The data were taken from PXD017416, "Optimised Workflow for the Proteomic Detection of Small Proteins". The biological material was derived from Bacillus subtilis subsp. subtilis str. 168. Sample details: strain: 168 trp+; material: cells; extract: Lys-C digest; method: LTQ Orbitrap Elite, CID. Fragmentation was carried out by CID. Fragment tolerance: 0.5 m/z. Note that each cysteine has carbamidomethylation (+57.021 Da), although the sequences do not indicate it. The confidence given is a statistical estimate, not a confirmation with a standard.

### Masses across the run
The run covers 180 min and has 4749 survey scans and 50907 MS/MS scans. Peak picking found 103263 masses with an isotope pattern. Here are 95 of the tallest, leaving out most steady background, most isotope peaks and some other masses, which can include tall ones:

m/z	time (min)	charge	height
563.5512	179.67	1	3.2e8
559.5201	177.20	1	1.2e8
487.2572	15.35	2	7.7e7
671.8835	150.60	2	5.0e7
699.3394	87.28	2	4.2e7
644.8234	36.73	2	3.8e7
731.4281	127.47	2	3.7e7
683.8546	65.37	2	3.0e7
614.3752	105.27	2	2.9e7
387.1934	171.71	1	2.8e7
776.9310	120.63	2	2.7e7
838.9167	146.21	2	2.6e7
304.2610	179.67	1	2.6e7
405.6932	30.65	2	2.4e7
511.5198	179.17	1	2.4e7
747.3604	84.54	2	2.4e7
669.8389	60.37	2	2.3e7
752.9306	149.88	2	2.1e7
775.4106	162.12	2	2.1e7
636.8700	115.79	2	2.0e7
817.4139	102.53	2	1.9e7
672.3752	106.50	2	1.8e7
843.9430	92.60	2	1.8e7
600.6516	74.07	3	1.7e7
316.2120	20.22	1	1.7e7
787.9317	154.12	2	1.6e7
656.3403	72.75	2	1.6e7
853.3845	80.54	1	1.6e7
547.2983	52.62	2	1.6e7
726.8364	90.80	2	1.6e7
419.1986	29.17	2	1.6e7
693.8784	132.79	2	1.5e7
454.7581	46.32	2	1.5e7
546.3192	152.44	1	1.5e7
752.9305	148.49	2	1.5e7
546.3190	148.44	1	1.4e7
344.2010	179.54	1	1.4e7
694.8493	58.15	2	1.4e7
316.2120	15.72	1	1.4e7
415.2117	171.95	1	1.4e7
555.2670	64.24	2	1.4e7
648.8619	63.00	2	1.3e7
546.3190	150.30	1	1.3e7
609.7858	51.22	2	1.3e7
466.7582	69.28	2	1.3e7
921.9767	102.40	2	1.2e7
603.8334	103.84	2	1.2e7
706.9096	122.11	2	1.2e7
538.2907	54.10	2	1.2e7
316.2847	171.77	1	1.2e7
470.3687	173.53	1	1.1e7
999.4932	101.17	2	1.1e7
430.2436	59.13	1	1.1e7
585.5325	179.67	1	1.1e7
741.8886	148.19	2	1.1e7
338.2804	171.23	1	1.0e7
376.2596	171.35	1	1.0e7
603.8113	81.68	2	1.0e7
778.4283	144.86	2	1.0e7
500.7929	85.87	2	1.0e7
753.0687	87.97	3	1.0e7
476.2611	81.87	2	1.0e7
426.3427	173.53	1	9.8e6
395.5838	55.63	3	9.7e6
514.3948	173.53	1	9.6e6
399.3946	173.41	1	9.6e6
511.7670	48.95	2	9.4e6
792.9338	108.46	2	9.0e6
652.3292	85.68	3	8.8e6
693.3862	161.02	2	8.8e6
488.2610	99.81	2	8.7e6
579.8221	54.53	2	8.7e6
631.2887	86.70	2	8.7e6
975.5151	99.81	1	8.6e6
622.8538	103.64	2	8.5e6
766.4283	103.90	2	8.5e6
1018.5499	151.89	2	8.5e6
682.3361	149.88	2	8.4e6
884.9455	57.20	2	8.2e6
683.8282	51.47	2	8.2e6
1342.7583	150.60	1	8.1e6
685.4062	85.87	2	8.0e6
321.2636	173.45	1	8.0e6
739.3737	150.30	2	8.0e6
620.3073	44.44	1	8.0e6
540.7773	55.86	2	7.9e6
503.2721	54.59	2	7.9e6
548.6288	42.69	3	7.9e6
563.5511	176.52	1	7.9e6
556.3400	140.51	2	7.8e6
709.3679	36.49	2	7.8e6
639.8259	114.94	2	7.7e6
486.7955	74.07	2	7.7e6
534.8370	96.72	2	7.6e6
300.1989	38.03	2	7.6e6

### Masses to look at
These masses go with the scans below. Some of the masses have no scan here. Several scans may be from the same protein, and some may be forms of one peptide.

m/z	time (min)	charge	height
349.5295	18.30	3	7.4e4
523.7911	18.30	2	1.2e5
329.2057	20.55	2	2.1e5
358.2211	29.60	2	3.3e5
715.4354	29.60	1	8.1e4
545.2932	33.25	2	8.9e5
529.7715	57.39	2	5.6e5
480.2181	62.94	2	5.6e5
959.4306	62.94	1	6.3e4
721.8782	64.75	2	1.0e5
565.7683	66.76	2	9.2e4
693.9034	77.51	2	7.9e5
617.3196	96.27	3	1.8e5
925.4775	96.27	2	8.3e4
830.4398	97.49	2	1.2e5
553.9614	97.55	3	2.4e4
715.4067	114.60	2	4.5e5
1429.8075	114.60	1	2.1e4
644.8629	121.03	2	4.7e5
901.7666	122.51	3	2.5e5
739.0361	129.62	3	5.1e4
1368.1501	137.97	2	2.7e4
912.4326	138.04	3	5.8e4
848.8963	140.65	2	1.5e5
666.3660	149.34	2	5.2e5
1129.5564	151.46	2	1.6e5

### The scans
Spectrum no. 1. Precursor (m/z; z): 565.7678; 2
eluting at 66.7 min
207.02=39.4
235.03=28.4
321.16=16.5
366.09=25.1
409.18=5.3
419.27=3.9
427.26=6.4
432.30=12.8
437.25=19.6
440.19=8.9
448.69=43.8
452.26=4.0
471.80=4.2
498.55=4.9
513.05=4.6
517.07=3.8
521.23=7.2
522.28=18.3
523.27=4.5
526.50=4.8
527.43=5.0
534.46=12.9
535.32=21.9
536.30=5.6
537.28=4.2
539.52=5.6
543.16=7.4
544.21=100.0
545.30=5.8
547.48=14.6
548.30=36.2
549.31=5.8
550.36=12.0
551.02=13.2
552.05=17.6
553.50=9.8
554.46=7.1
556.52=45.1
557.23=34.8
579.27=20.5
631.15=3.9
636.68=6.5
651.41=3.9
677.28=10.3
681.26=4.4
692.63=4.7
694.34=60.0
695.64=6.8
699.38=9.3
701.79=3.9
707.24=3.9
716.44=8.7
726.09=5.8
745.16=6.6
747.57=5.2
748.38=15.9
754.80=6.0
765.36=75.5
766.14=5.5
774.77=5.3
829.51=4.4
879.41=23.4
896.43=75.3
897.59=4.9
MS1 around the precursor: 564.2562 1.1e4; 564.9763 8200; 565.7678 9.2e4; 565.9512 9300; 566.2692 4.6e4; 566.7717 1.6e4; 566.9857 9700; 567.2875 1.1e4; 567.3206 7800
Possible sequences:
* SFMADFNK[Carbamyl]K [75%]
* SFMADFNKK[Carbamyl] [15%]
Protein: Iron(3+)-hydroxamate-binding protein YxeB (yxeB, P54941)
Peak annotations under the best match: 765.36 = y6 | 896.43 = y7 | 694.34 = y5 | 556.52 = precursor-H2O++ | 448.69 = y7++ | 207.02 = a2 | 235.03 = b2 | 366.09 = b3 | 879.41 = y7-NH3 | 579.27 = y4 | 437.25 = b4 | 522.28 = y8++ | 552.05 = b5 | 748.38 = y6-NH3 | 432.30 = y3 | 677.28 = y5-NH3 | 699.38 = b6 | 409.18 = a4 | 897.59 = y7 isotope | 681.26 = b6-H2O

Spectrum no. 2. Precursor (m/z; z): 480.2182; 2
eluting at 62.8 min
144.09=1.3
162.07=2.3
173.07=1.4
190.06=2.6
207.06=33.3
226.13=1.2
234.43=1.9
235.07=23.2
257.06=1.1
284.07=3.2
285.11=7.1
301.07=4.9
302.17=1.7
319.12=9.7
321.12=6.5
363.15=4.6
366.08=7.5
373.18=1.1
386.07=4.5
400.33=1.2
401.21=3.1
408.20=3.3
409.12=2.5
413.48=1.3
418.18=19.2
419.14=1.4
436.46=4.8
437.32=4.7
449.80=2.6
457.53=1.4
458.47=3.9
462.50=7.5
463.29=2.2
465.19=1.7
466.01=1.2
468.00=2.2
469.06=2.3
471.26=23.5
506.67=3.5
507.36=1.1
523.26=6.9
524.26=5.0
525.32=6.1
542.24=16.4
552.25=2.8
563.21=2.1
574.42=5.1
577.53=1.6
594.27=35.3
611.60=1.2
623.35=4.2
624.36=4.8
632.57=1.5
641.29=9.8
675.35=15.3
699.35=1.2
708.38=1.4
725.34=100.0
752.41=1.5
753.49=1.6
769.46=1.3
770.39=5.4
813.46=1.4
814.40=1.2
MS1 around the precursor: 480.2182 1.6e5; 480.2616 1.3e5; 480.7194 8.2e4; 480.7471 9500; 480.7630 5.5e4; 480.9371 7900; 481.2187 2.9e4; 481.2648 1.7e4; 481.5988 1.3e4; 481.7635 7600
Possible sequences:
* SFMADFNK [99%]
Protein: Iron(3+)-hydroxamate-binding protein YxeB (yxeB, P54941)
Peak annotations: 725.34 = y6 | 594.27 = y5 | 207.06 = a2 | 471.26 = precursor-H2O++ | 235.07 = b2 | 366.08 = b3 | 523.26 = y4 | 363.15 = y6++ | 408.20 = y3 | 552.25 = b5

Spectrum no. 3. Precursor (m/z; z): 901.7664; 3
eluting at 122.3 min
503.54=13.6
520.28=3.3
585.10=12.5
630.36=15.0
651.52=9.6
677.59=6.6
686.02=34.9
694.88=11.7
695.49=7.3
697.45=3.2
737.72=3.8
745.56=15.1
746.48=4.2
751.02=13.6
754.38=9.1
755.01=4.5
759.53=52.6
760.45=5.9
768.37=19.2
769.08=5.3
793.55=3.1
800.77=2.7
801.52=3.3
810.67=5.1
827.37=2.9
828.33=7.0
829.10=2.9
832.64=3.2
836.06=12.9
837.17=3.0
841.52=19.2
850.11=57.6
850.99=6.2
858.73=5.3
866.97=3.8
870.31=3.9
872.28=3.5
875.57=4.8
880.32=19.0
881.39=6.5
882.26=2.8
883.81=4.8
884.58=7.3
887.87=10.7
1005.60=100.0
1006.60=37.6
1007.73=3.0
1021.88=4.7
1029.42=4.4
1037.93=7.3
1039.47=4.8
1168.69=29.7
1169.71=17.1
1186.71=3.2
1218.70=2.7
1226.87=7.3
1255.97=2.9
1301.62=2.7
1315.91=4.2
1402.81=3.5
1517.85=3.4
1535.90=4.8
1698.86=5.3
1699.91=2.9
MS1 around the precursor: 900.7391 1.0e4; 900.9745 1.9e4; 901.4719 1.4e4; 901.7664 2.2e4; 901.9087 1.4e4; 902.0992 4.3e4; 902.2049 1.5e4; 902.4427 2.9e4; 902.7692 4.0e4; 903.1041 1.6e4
Possible sequences:
* [Carbamyl]-HNRVFINDFDSFYPYDPISVSK [30%]
* none of these [70%]
Protein: Iron(3+)-hydroxamate-binding protein YxeB (yxeB, P54941), if the peptide is right
Peak annotations: 1005.60 = y9 | 850.11 = b13++ | 759.53 = y13++ | 1006.60 = y9 isotope | 686.02 = b11-H2O++ | 1168.69 = y10 | 768.37 = b12++ | 1169.71 = y10 isotope | 745.56 = y7 | 630.36 = y6 | 503.54 = y9++ | 836.06 = y21-H2O+++ | 585.10 = y10++ or b9-H2O++ | 694.88 = b11++ | 651.52 = b10++ | 1698.86 = b13 | 810.67 = b6 | 1039.47 = b8 | 1535.90 = b12 | 1315.91 = y11 | 746.48 = y7 isotope | 1402.81 = y12 | 520.28 = b8++ | 697.45 = b5 | 1186.71 = b9 | 793.55 = b6-NH3 | 1699.91 = b13 isotope | 1301.62 = b10

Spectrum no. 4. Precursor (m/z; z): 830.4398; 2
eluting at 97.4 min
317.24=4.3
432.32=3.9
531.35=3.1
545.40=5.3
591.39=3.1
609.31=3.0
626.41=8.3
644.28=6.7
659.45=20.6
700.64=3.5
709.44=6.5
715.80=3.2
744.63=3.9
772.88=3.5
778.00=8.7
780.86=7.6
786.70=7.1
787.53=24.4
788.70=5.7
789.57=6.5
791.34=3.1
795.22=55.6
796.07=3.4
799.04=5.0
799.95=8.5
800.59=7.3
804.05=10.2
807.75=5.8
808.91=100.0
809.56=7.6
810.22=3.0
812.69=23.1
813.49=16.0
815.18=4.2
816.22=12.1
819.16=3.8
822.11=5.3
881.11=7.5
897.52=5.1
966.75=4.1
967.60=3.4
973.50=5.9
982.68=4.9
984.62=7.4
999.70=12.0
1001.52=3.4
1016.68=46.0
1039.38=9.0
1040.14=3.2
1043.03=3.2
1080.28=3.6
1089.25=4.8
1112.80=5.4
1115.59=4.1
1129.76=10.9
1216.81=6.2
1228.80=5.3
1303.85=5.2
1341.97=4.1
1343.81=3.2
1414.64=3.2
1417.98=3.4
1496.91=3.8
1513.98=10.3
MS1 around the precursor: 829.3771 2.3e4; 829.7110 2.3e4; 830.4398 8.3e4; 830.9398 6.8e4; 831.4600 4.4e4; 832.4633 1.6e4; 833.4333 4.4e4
Possible sequences:
* LENSSIWK[Carbamyl]NLDAVK [85%]
* none of these [15%]
Protein: Iron(3+)-hydroxamate-binding protein YxeB (yxeB, P54941)
Peak annotations: 1016.68 = y8 | 812.69 = y7-H2O or b7-H2O | 659.45 = y6 | 999.70 = y8-NH3 | 1129.76 = y9 | 1513.98 = b13 | 626.41 = b6-H2O | 984.62 = b8-NH3 | 709.44 = y12++ | 1216.81 = y10 | 1112.80 = y9-NH3 | 545.40 = y5 | 1228.80 = b10 | 1303.85 = y11 | 317.24 = y3 | 1115.59 = b9 | 432.32 = y4 | 1496.91 = b13-NH3 | 1417.98 = y12 | 1001.52 = b8 | 1343.81 = b11 | 531.35 = b5

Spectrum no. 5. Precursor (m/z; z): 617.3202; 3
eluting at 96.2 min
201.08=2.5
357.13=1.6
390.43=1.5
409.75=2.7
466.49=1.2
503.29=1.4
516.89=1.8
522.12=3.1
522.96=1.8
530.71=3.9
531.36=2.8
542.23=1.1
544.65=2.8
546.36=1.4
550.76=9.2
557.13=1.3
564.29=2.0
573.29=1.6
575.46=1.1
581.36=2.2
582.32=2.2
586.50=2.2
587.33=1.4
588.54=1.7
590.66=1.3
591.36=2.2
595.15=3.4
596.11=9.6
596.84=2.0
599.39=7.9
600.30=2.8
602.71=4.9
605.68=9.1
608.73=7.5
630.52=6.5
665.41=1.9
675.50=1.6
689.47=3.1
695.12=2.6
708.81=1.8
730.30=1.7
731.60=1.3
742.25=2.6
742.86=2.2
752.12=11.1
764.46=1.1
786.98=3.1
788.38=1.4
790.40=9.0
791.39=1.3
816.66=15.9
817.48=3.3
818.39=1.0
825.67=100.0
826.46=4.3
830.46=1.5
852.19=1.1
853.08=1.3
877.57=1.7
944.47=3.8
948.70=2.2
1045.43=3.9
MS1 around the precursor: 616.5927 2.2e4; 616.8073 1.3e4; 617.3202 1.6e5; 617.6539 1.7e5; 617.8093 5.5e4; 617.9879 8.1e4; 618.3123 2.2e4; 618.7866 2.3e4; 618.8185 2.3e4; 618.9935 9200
Possible sequences:
* SIFNEARLETWNELK [99%]
Protein: Uncharacterized protein YuaE (yuaE, O32078)
Peak annotations: 825.67 = y13++ | 816.66 = y13-H2O++ | 752.12 = y12++ | 550.76 = y13+++ | 790.40 = y6 | 630.52 = y10++ | 530.71 = b9++ | 595.15 = y9++ | 786.98 = b13-H2O++ | 689.47 = y5 | 409.75 = b7++ | 695.12 = y11++ | 201.08 = b2 | 581.36 = b10++ | 591.36 = b5 | 791.39 = y6 isotope

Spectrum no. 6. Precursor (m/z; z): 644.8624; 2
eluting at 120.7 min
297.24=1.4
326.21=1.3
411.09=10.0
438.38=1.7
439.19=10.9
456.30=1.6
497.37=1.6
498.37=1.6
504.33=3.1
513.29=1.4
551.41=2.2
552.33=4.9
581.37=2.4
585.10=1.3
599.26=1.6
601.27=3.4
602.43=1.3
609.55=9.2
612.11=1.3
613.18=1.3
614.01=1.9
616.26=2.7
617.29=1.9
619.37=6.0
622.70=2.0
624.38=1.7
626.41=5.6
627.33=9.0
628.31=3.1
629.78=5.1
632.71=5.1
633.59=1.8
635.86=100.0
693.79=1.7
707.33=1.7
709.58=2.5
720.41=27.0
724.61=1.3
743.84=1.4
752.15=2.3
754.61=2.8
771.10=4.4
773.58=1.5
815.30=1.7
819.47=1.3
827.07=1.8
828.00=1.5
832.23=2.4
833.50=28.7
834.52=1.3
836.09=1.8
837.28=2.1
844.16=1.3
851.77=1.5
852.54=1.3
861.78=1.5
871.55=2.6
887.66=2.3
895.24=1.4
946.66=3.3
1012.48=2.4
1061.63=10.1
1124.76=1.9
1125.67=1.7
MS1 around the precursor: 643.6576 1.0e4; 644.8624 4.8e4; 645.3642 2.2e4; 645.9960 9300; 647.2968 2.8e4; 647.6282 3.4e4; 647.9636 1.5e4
Possible sequences:
* QVDIITDMLIK [99%]
Protein: Iron(3+)-hydroxamate-binding protein YxeB (yxeB, P54941)
Peak annotations: 635.86 = precursor-H2O++ | 833.50 = y7 | 720.41 = y6 | 439.19 = b4-NH3 | 1061.63 = y9 | 619.37 = y5 | 552.33 = b5-NH3 | 601.27 = y5-H2O | 946.66 = y8 | 504.33 = y4 | 1012.48 = b9-NH3 | 551.41 = b5-H2O | 834.52 = y7 isotope

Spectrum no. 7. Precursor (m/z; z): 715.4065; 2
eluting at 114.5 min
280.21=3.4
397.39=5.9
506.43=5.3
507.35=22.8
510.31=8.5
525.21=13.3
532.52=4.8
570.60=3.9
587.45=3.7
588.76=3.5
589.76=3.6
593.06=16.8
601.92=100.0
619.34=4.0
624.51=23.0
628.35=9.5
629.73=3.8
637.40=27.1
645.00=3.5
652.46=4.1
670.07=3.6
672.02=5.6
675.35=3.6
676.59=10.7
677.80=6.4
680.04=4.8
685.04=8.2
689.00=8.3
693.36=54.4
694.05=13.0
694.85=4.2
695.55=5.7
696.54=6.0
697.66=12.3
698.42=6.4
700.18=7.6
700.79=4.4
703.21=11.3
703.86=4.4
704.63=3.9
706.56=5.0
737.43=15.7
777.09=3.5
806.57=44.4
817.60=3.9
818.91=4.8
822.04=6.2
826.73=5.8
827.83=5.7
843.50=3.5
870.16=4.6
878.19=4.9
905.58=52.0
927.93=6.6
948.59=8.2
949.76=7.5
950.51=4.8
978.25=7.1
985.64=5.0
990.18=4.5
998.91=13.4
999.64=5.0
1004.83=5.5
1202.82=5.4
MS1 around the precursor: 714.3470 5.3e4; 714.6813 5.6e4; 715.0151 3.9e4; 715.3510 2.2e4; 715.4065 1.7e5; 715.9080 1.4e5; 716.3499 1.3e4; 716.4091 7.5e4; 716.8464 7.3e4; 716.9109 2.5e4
Possible sequences:
* [Carbamyl]-IAPTVVIPYNTAK [90%]
Protein: Iron(3+)-hydroxamate-binding protein YxeB (yxeB, P54941)
Peak annotations: 601.92 = y11++ | 693.36 = y6 | 905.58 = y8 | 806.57 = y7 | 637.40 = y12++ | 624.51 = b6 | 507.35 = b5-H2O | 593.06 = y11-H2O++ | 737.43 = b7 | 525.21 = b5 | 628.35 = y12-H2O++ | 1202.82 = y11 | 675.35 = y6-H2O

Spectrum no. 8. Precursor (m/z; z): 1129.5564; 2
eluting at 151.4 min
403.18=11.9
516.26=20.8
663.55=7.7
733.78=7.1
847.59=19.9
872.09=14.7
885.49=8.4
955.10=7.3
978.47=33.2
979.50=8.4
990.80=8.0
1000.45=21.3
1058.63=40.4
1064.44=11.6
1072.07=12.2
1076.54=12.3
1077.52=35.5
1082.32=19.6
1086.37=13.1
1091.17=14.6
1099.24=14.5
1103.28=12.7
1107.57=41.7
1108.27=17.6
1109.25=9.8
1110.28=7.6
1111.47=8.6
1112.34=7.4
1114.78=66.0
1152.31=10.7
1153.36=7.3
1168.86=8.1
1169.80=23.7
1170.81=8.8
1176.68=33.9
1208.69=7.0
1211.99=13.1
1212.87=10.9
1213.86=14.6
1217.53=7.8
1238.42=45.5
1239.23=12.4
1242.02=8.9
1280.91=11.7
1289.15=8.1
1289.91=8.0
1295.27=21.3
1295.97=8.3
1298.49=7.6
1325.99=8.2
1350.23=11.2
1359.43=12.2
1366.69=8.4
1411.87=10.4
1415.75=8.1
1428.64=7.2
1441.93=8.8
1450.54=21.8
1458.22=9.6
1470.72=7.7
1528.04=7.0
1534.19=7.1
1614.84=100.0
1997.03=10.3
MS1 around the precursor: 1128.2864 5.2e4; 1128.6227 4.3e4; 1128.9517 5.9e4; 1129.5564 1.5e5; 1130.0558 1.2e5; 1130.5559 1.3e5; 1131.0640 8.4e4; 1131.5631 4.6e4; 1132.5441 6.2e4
Possible sequences:
* [Carbamyl]-VMELQPDLIVVMNEENVDK [90%]
Protein: Iron(3+)-hydroxamate-binding protein YxeB (yxeB, P54941)
Peak annotations: 1614.84 = y14 | 1058.63 = y18++ | 1077.52 = y9 | 1176.68 = y10 | 978.47 = y8 | 516.26 = b4 | 847.59 = y7 | 872.09 = y15++ | 403.18 = b3 | 1411.87 = b12 | 1997.03 = b17 | 979.50 = y8 isotope

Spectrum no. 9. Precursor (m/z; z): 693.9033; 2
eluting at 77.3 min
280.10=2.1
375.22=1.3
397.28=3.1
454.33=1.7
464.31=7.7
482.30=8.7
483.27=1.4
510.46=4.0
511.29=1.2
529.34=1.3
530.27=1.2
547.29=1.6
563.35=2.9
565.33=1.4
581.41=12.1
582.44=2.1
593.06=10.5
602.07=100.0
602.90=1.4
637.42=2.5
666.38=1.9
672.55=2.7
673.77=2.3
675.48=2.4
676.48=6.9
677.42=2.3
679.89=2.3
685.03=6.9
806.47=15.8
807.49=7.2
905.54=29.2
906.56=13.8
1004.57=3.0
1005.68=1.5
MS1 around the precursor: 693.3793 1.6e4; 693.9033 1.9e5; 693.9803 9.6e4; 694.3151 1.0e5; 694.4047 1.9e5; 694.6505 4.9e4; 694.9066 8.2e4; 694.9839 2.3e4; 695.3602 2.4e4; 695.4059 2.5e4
Compared with scan 7, the neutral mass is about 43.01 Da lighter. Recurring here: scan 7's y7, y8, y11++ and y12++. Shifted by that mass: that scan's b5 to 482.30, b6 to 581.41.
Possible sequences:
* IAPTVVIPYNTAK [90%]
Protein: Iron(3+)-hydroxamate-binding protein YxeB (yxeB, P54941)
Peak annotations: 602.07 = y11++ | 905.54 = y8 | 806.47 = y7 | 906.56 = y8 isotope | 581.41 = b6 | 593.06 = y11-H2O++ | 482.30 = b5 | 464.31 = b5-H2O | 807.49 = y7 isotope | 676.48 = b7-H2O | 685.03 = precursor-H2O++ | 1004.57 = y9 | 563.35 = b6-H2O | 637.42 = y12++ | 675.48 = y6-H2O | 677.42 = b7-H2O isotope | 582.44 = b6 isotope | 1005.68 = y9 isotope | 483.27 = b5 isotope

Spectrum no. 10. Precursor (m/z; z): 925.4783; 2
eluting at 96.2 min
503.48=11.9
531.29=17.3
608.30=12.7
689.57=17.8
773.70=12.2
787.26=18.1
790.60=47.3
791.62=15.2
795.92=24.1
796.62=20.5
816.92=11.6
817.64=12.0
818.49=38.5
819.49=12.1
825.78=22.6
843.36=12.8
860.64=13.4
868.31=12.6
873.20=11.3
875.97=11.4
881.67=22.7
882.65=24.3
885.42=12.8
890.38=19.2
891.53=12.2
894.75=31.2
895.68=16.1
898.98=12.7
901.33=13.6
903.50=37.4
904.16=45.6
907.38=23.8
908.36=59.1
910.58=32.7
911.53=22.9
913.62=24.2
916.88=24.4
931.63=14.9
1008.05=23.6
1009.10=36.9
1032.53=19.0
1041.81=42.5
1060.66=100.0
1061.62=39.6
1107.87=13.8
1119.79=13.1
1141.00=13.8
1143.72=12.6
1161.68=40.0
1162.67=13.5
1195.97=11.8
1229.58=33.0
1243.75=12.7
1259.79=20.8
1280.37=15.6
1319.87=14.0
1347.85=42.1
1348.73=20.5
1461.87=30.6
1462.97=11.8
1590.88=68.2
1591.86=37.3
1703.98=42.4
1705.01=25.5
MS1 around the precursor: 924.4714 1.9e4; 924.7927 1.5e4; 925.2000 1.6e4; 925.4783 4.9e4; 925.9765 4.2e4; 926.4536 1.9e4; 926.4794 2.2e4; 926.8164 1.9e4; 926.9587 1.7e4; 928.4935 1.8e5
The same neutral mass as scan 5, in a different charge state and at about the same time. The peaks in common include scan 5's y5, y6 and y13++.
Possible sequences:
* SIFNEARLETWNELK [99%]
Protein: Uncharacterized protein YuaE (yuaE, O32078)
Peak annotations: 1060.66 = b9 | 1590.88 = b13 | 790.60 = y6 | 1703.98 = b14 | 1347.85 = b11 | 1161.68 = b10 | 1061.62 = b9 isotope | 818.49 = b7 | 1591.86 = b13 isotope | 1461.87 = b12 | 1705.01 = b14 isotope | 916.88 = precursor-H2O++ | 913.62 = b8-H2O | 825.78 = y13++ | 1259.79 = y10 | 1348.73 = b11 isotope | 1032.53 = y8 | 689.57 = y5 | 791.62 = y6 isotope | 931.63 = b8 | 1162.67 = b10 isotope | 1143.72 = b10-H2O | 819.49 = b7 isotope | 503.48 = y4 | 1462.97 = b12 isotope | 873.20 = y14-H2O++

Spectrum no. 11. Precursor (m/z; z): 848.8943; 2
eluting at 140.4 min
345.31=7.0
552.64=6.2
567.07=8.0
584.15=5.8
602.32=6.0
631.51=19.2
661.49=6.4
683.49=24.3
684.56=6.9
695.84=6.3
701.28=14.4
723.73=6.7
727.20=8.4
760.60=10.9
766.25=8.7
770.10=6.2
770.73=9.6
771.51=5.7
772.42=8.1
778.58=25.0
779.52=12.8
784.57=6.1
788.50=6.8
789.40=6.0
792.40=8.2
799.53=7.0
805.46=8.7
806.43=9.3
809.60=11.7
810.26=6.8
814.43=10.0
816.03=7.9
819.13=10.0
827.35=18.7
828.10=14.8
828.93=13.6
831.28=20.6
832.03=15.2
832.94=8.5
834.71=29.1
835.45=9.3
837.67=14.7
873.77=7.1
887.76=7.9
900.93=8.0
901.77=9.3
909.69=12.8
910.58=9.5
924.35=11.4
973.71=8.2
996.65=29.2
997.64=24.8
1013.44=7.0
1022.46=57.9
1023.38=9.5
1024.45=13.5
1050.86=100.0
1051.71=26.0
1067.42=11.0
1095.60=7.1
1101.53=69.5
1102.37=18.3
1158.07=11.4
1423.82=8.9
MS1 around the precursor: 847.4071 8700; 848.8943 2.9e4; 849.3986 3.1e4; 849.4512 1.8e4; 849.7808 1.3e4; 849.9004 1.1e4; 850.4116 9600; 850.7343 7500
Possible sequences:
* [Carbamyl]-NVEDTVSMFGDIAGAK [35%]
* none of these [65%]
Protein: Iron(3+)-hydroxamate-binding protein YxeB (yxeB, P54941), if the peptide is right
Peak annotations: 996.65 = y10 | 778.58 = y8 | 683.49 = b6-H2O | 631.51 = y7 | 779.52 = y8 isotope | 909.69 = y9 | 760.60 = y8-H2O or a7 | 770.73 = y15++ | 910.58 = y9 isotope | 1423.82 = y14-NH3 | 788.50 = b7 | 602.32 = b5

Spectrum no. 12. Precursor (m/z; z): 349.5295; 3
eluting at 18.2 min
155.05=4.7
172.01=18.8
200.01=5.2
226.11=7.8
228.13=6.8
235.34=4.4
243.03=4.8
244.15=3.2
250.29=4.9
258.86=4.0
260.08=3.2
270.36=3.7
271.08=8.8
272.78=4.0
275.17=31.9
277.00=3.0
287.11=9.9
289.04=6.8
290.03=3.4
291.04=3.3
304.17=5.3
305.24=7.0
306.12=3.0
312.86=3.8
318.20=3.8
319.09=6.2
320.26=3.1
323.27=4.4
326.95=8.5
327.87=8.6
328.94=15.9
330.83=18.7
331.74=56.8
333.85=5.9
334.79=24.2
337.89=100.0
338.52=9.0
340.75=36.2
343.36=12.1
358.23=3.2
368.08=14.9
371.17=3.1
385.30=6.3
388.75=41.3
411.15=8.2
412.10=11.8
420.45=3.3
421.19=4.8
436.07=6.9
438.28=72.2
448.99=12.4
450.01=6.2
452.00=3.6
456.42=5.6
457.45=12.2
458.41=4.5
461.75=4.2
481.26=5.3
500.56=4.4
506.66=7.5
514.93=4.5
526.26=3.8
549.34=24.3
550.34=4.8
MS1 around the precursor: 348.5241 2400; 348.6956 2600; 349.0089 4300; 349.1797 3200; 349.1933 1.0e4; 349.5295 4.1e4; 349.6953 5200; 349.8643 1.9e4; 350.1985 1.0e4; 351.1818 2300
Possible sequences:
* GNVNIPAHPK [99%]
Protein: Iron(3+)-hydroxamate-binding protein YxeB (yxeB, P54941)
Peak annotations: 438.28 = y8++ | 331.74 = y6++ | 388.75 = y7++ | 275.17 = y5++ | 549.34 = y5 | 172.01 = b2 | 330.83 = y9+++ | 368.08 = b4-NH3 | 271.08 = b3 | 550.34 = y5 isotope

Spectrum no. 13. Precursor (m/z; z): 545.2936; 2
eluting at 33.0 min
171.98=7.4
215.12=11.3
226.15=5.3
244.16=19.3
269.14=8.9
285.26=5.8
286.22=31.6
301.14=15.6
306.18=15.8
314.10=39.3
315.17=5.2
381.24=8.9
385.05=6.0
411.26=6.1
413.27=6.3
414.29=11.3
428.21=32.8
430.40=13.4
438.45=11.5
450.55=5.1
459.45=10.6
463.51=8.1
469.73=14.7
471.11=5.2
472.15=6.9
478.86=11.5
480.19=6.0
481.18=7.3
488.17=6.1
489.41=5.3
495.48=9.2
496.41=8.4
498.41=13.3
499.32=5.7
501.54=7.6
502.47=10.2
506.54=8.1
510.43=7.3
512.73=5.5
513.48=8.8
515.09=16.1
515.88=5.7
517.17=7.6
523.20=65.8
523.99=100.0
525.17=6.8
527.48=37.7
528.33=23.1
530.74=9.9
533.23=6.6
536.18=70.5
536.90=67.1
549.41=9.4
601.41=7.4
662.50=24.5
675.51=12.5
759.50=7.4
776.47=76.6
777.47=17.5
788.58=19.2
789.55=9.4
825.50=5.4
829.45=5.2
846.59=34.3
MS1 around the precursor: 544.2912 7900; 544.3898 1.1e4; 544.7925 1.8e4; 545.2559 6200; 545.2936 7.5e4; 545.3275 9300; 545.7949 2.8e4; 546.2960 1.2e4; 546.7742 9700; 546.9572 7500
Compared with scan 12, this peptide measures about 43.01 Da heavier. The peaks in common include that scan's y5 and y8++. Moved by the same mass: scan 12's b2 to 215.12, b3 to 314.10.
Possible sequences:
* [Carbamyl]-GNVNIPAHPK [65%]
* none of these [35%]
Protein: Iron(3+)-hydroxamate-binding protein YxeB (yxeB, P54941), if the peptide is right
Peak annotations: 776.47 = y7 | 536.18 = precursor-H2O++ | 523.20 = b5-H2O | 314.10 = b3 | 846.59 = b8 | 428.21 = b4 | 286.22 = a3 | 662.50 = y6 | 244.16 = y2 | 777.47 = y7 isotope | 438.45 = y8++ | 215.12 = b2 | 549.41 = y5 | 495.48 = y9++ | 381.24 = y3 | 759.50 = y7-NH3 | 411.26 = b4-NH3 | 226.15 = y2-H2O | 829.45 = b8-NH3

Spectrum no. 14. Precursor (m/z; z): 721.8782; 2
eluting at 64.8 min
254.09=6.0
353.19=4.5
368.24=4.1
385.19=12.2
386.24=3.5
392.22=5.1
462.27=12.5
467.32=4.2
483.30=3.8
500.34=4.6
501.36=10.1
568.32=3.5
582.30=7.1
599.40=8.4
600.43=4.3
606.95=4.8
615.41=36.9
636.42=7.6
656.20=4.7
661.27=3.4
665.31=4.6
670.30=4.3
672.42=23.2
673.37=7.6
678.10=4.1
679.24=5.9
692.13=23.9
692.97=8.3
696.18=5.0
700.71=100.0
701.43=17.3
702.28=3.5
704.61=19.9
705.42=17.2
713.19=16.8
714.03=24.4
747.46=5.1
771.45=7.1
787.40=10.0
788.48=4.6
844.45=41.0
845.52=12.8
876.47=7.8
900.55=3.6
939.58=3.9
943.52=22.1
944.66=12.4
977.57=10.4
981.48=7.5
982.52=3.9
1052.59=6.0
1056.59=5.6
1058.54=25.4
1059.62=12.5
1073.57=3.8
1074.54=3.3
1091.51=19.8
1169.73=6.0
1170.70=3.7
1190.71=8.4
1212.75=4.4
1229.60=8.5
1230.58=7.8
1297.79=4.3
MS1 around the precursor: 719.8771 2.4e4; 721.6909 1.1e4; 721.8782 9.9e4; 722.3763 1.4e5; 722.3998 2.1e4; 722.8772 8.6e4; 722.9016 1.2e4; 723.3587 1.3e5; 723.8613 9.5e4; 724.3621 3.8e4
Possible sequences:
* NVK[Carbamyl]DVGDPISVEK [90%]
Protein: Iron(3+)-hydroxamate-binding protein YxeB (yxeB, P54941)
Peak annotations: 844.45 = y8 | 615.41 = y11++ | 1058.54 = y10 | 672.42 = y6 | 943.52 = y9 | 713.19 = precursor-H2O++ | 845.52 = y8 isotope | 462.27 = y4 | 1059.62 = y10 isotope | 944.66 = y9 isotope | 385.19 = b3 | 787.40 = y7 | 1229.60 = y11 | 599.40 = b5 | 1230.58 = y11 isotope | 673.37 = y6 isotope | 981.48 = b9 | 582.30 = b5-NH3 | 771.45 = b7 | 500.34 = b4 | 788.48 = y7 isotope | 600.43 = b5 isotope | 368.24 = b3-NH3 | 982.52 = b9 isotope | 483.30 = b4-NH3 | 386.24 = b3 isotope

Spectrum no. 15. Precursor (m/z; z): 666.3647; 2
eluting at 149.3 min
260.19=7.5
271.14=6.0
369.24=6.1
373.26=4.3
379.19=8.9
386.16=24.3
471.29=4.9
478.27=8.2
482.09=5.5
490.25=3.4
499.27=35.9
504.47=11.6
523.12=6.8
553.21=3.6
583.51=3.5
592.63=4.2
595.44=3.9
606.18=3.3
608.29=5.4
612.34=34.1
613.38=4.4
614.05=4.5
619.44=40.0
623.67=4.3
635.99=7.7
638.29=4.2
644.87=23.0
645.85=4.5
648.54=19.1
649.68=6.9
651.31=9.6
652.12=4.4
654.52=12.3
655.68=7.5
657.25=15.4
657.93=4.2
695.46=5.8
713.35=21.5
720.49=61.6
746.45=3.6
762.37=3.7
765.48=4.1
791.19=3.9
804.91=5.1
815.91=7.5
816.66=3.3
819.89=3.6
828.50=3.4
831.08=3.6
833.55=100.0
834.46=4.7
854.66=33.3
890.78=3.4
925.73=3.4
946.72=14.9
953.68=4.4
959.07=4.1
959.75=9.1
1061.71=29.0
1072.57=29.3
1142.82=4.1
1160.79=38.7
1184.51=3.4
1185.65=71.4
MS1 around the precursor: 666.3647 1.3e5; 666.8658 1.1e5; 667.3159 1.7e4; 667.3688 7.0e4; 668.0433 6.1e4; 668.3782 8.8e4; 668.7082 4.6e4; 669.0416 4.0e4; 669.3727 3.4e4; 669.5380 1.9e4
Against scan 6, the neutral mass is about 43.00 Da heavier. Shared peaks include that scan's y4, y5, y6, y7, y8 and y9.
Possible sequences:
* [Carbamyl]-QVDIITDMLIK [90%]
Protein: Iron(3+)-hydroxamate-binding protein YxeB (yxeB, P54941)
Peak annotations: 833.55 = y7 | 1185.65 = b10 | 720.49 = y6 | 619.44 = y5 | 1160.79 = y10 | 499.27 = b4 | 612.34 = b5 | 1072.57 = b9 | 1061.71 = y9 | 386.16 = b3 | 713.35 = b6 | 657.25 = precursor-H2O++ | 946.72 = y8 | 504.47 = y4 | 959.75 = b8 | 260.19 = y2 | 369.24 = b3-NH3 | 271.14 = b2 | 695.46 = b6-H2O | 471.29 = a4 | 834.46 = y7 isotope | 613.38 = b5 isotope | 373.26 = y3 | 1142.82 = y10-H2O | 595.44 = b5-NH3 | 828.50 = b7

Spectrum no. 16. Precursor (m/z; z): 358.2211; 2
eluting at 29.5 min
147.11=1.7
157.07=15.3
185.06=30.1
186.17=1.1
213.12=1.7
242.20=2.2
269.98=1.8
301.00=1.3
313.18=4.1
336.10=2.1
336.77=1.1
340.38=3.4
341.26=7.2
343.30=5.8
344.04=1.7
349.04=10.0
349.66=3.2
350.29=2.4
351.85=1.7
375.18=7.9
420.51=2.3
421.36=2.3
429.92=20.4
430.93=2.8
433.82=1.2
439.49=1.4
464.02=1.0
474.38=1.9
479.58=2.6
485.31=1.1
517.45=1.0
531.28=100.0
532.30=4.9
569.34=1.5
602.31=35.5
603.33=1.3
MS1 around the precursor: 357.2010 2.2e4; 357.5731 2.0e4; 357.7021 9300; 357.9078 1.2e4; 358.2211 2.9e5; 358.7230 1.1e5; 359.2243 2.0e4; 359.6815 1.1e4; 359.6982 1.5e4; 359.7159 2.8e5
Possible sequences:
* IAGVIDK [99%]
Protein: Iron(3+)-hydroxamate-binding protein YxeB (yxeB, P54941)
Peak annotations: 531.28 = y5 | 602.31 = y6 | 185.06 = b2 | 157.07 = a2 | 349.04 = precursor-H2O++ | 375.18 = y3 | 341.26 = b4 | 532.30 = y5 isotope | 313.18 = a4 | 242.20 = b3 | 603.33 = y6 isotope

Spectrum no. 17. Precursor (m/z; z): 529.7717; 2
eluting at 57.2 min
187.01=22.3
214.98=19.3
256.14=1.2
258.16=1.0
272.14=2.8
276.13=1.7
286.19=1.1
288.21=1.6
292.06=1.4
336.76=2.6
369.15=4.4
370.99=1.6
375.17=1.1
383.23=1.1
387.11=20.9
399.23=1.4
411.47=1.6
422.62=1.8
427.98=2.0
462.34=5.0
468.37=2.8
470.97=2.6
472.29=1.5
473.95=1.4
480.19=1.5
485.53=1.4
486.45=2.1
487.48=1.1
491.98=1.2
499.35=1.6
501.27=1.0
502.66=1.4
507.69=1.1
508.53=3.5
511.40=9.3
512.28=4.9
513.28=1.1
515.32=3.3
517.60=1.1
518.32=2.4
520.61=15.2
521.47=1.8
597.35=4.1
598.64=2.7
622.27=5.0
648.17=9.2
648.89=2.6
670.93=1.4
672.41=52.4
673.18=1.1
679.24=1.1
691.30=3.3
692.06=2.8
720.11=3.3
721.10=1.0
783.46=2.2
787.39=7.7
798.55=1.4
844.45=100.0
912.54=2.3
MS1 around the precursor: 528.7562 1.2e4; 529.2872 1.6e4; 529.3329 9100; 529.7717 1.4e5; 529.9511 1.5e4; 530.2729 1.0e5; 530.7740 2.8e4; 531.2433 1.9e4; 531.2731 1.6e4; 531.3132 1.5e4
Compared with scan 14, the neutral mass is about 384.21 Da lighter. Shared peaks include scan 14's y4, y6, y7 and y8. Moved by the same mass: that scan's b5 to 214.98 (b2 here), b7 to 387.11 (b4 here), b9 to 597.35 (b6 here).
Possible sequences:
* DVGDPISVEK [99%]
Protein: Iron(3+)-hydroxamate-binding protein YxeB (yxeB, P54941)
Peak annotations: 844.45 = y8 | 672.41 = y6 | 187.01 = a2 | 387.11 = b4 | 214.98 = b2 | 520.61 = precursor-H2O++ | 787.39 = y7 | 462.34 = y4 | 369.15 = b4-H2O | 597.35 = b6 | 272.14 = b3 | 336.76 = y6++ | 912.54 = b9 | 783.46 = b8

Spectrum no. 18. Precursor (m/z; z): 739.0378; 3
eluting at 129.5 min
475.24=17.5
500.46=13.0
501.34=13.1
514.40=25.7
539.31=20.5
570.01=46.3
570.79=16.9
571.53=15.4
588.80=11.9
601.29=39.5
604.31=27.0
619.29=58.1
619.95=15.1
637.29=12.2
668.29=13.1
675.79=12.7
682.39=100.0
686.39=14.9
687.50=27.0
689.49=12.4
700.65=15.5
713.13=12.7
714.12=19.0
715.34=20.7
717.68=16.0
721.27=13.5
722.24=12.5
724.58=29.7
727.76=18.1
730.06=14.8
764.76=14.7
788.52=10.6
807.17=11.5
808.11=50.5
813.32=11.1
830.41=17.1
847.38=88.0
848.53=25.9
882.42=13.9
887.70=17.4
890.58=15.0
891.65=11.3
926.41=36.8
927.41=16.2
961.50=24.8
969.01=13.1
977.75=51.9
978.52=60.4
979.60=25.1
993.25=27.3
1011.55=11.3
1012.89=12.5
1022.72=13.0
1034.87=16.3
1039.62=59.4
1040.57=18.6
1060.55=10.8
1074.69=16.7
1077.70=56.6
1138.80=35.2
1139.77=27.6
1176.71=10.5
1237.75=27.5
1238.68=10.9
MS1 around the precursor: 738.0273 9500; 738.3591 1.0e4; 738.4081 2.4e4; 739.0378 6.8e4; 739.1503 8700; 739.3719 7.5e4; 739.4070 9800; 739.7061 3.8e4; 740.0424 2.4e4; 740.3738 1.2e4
Relative to scan 8, the neutral mass is about 43.01 Da lighter. Recurring here: scan 8's y7, y8, y9 and y10.
Possible sequences:
* VMELQPDLIVVMNEENVDK [99%]
Protein: Iron(3+)-hydroxamate-binding protein YxeB (yxeB, P54941)
Peak annotations: 847.38 = y7 | 978.52 = y8 | 1039.62 = b9 | 619.29 = b11++ | 1077.70 = y9 | 977.75 = b17++ | 808.11 = y14++ | 570.01 = b10++ | 601.29 = b5 | 926.41 = b8 | 1138.80 = b10 | 1139.77 = b10 isotope | 1237.75 = b11 | 993.25 = y17++ | 604.31 = y5 | 848.53 = y7 isotope | 979.60 = y8 isotope | 961.50 = y8-NH3 | 715.34 = y6-H2O | 539.31 = y9++ | 1040.57 = b9 isotope | 475.24 = y4 | 830.41 = y7-NH3 | 927.41 = b8 isotope | 588.80 = y10++ | 813.32 = b7 | 1238.68 = b11 isotope | 1176.71 = y10

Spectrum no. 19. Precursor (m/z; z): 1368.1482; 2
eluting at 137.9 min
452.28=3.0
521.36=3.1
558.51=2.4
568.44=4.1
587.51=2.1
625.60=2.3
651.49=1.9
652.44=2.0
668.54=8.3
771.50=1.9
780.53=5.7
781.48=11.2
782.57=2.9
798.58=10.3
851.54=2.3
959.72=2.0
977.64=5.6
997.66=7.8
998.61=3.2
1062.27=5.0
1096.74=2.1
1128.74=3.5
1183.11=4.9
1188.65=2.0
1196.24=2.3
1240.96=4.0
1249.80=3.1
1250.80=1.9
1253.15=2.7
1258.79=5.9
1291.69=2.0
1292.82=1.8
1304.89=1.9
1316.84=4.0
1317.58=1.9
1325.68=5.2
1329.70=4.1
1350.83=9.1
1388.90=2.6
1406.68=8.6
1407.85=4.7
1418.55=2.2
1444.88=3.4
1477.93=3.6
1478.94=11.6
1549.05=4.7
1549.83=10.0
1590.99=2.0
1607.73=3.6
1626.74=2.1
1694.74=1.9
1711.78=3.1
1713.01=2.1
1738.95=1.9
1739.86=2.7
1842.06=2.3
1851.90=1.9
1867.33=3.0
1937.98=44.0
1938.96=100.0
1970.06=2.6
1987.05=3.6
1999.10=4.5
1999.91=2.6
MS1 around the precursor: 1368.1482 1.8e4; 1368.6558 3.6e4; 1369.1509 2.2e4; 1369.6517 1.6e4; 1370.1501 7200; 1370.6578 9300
Possible sequences:
* QLSQEVIPEYAADYMFITDYNPK [90%]
Protein: Iron(3+)-hydroxamate-binding protein YxeB (yxeB, P54941)
Peak annotations: 1937.98 = y16 | 781.48 = b7-NH3 | 798.58 = b7 | 1406.68 = y11 | 668.54 = b6-NH3 | 997.66 = y8 | 1258.79 = b11 | 780.53 = b7-H2O | 1407.85 = y11 isotope | 1999.10 = b17 | 1329.70 = b12 | 568.44 = b5-H2O | 1477.93 = y12 | 1607.73 = b14 | 1128.74 = y9 | 1444.88 = b13 | 998.61 = y8 isotope | 1711.78 = y14 | 521.36 = y4 | 782.57 = b7-NH3 isotope | 1999.91 = b17 isotope | 1388.90 = y11-H2O | 558.51 = a5 | 1291.69 = y10 | 1738.95 = b15 | 1292.82 = y10 isotope

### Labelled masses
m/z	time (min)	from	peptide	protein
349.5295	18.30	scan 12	GNVNIPAHPK	yxeB
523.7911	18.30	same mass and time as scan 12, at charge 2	GNVNIPAHPK	yxeB
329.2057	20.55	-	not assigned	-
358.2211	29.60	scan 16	IAGVIDK	yxeB
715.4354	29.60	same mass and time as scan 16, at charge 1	IAGVIDK	yxeB
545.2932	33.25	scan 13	[Carbamyl]-GNVNIPAHPK (uncertain)	yxeB, if the peptide is right
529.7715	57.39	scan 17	DVGDPISVEK	yxeB
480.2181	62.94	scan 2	SFMADFNK	yxeB
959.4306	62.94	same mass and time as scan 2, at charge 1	SFMADFNK	yxeB
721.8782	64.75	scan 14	NVK[Carbamyl]DVGDPISVEK	yxeB
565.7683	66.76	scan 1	SFMADFNK[Carbamyl]K (site uncertain)	yxeB
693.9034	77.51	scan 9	IAPTVVIPYNTAK	yxeB
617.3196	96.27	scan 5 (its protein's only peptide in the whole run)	SIFNEARLETWNELK	yuaE (rests on one peptide)
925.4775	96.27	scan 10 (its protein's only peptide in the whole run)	SIFNEARLETWNELK	yuaE (rests on one peptide)
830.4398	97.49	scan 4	LENSSIWK[Carbamyl]NLDAVK	yxeB
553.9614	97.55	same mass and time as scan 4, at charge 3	LENSSIWK[Carbamyl]NLDAVK	yxeB
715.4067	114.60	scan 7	[Carbamyl]-IAPTVVIPYNTAK	yxeB
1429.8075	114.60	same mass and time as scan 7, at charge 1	[Carbamyl]-IAPTVVIPYNTAK	yxeB
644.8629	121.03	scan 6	QVDIITDMLIK	yxeB
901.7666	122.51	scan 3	[Carbamyl]-HNRVFINDFDSFYPYDPISVSK (only a guess)	yxeB, if the peptide is right
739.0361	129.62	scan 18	VMELQPDLIVVMNEENVDK	yxeB
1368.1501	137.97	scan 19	QLSQEVIPEYAADYMFITDYNPK	yxeB
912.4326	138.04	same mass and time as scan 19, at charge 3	QLSQEVIPEYAADYMFITDYNPK	yxeB
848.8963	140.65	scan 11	[Carbamyl]-NVEDTVSMFGDIAGAK (only a guess)	yxeB, if the peptide is right
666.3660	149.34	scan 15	[Carbamyl]-QVDIITDMLIK	yxeB
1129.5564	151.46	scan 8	[Carbamyl]-VMELQPDLIVVMNEENVDK	yxeB

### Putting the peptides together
- Scans 1, 2, 4, 6, 7, 8, 9, 12, 14, 15, 16, 17, 18 and 19: 11 peptides of Iron(3+)-hydroxamate-binding protein YxeB (yxeB, P54941). These scans cover residues 48-57, 94-125, 129-141, 162-170, 178-184, 237-259, 268-281 and 304-314 of its 321 residues. Scans 3, 11 and 13 may belong here too.